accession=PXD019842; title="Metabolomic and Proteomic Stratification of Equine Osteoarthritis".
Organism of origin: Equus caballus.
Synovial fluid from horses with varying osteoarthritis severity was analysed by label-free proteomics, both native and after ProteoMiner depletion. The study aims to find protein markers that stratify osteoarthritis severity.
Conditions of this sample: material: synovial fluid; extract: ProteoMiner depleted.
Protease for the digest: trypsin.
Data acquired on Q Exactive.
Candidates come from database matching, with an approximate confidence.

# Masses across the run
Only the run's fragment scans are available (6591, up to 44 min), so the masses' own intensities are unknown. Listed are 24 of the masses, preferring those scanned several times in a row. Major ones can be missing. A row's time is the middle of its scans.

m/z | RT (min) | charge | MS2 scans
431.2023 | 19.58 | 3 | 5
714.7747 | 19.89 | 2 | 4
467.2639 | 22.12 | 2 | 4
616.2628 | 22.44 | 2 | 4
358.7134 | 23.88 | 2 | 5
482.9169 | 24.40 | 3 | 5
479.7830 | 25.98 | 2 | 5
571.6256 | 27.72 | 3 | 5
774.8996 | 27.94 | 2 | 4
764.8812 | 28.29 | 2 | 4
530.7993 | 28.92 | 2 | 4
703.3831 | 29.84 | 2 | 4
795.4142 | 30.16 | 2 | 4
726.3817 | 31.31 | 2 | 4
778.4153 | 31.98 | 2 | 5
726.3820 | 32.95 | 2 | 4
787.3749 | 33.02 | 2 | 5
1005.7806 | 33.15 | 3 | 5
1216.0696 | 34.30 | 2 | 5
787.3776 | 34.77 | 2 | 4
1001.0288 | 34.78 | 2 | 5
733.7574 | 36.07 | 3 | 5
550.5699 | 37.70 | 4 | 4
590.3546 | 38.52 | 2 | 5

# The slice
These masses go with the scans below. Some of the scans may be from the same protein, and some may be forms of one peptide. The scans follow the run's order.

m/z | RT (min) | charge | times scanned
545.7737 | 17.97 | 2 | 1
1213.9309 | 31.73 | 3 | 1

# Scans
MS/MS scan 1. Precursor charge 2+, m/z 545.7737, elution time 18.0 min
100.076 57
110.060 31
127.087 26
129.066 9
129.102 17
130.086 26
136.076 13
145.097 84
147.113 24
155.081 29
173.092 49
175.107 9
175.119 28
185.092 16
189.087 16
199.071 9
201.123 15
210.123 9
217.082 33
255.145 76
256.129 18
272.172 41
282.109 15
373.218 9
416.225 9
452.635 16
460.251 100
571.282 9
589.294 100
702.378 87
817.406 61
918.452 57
Ions assigned:
ion	m/z
y1	175.12
y2	272.17
y3	373.22
y4	460.25
y5	589.29
y6	702.38
y7	817.41
y8	918.45
b2	173.09
y2-17	255.15
y5-18	571.28
b2-18	155.08
b3-18	256.13
a2	145.10
internal ST	189.09
internal TD-18	199.07
internal TD	217.08
Shortlist:
1) ATTDLESTPR (prob. 0.99)
Protein: Neutrophil cytosol factor 2 (NCF2, F6T8Y6)

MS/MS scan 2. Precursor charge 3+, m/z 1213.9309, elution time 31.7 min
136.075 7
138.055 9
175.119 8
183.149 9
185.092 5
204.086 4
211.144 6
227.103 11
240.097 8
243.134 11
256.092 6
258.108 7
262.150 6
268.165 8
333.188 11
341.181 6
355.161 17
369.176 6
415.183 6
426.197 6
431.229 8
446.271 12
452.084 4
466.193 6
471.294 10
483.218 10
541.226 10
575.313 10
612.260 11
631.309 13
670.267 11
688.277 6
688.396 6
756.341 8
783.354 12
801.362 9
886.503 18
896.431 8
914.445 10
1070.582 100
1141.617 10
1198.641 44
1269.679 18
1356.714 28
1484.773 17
Ions assigned:
ion	m/z
y1	175.12
y2	262.15
y3	333.19
y4	446.27
y5	575.31
y6	688.40
y8	886.50
y10	1070.58
y11	1141.62
y12	1198.64
y13	1269.68
y14	1356.71
y16	1484.77
b7	688.28
b8	801.36
b9	914.45
b3-18	256.09
b4-18	369.18
b5-18	426.20
b6-18	541.23
b7-18	670.27
b8-18	783.35
b9-18	896.43
internal LP-28	183.15
internal PS	185.09
internal LP	211.14
internal EP	227.10
internal EQ-18	240.10
internal EL	243.13
internal EQ	258.11
internal PLG	268.17
internal PEQ	355.16
internal LGDE	415.18
internal PLGY	431.23
internal PEQQ	483.22
internal PEQQE	612.26
internal PLGYAE	631.31
immonium Y	136.08
Shortlist:
1) EGSLGDELLPLGYAEPEQQEGASAGAPSPTLELASR (prob. 0.90)
Protein: Potassium channel tetramerization domain containing 12 (KCTD12, A0A5F5PZS2)

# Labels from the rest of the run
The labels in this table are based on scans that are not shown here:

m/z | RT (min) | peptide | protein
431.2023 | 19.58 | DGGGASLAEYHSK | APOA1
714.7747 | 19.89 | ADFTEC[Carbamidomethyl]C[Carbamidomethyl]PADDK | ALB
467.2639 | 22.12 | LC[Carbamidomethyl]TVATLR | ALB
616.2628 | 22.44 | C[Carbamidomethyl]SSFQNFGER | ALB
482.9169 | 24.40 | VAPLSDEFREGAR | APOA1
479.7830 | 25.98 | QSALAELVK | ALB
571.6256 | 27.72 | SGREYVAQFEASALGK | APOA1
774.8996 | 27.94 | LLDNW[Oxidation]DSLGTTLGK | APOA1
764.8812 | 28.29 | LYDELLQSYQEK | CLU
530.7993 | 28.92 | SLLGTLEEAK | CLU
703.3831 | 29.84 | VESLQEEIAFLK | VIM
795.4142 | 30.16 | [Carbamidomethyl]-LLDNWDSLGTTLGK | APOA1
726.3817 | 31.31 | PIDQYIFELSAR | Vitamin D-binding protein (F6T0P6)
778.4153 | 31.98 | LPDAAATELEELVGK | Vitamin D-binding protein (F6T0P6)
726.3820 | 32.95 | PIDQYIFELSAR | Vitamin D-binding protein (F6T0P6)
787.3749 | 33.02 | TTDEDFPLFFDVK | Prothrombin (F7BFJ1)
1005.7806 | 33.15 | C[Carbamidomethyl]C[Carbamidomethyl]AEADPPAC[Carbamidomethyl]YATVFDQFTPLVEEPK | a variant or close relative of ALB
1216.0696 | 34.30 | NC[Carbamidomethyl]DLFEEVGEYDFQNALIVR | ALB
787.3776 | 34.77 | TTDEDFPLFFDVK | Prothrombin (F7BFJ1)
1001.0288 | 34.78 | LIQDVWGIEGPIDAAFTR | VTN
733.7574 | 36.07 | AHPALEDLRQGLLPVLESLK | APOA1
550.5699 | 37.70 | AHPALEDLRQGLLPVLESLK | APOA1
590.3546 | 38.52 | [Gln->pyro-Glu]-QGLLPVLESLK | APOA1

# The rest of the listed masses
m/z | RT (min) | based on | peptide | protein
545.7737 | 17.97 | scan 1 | ATTDLESTPR | NCF2
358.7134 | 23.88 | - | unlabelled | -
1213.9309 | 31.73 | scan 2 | EGSLGDELLPLGYAEPEQQEGASAGAPSPTLELASR | KCTD12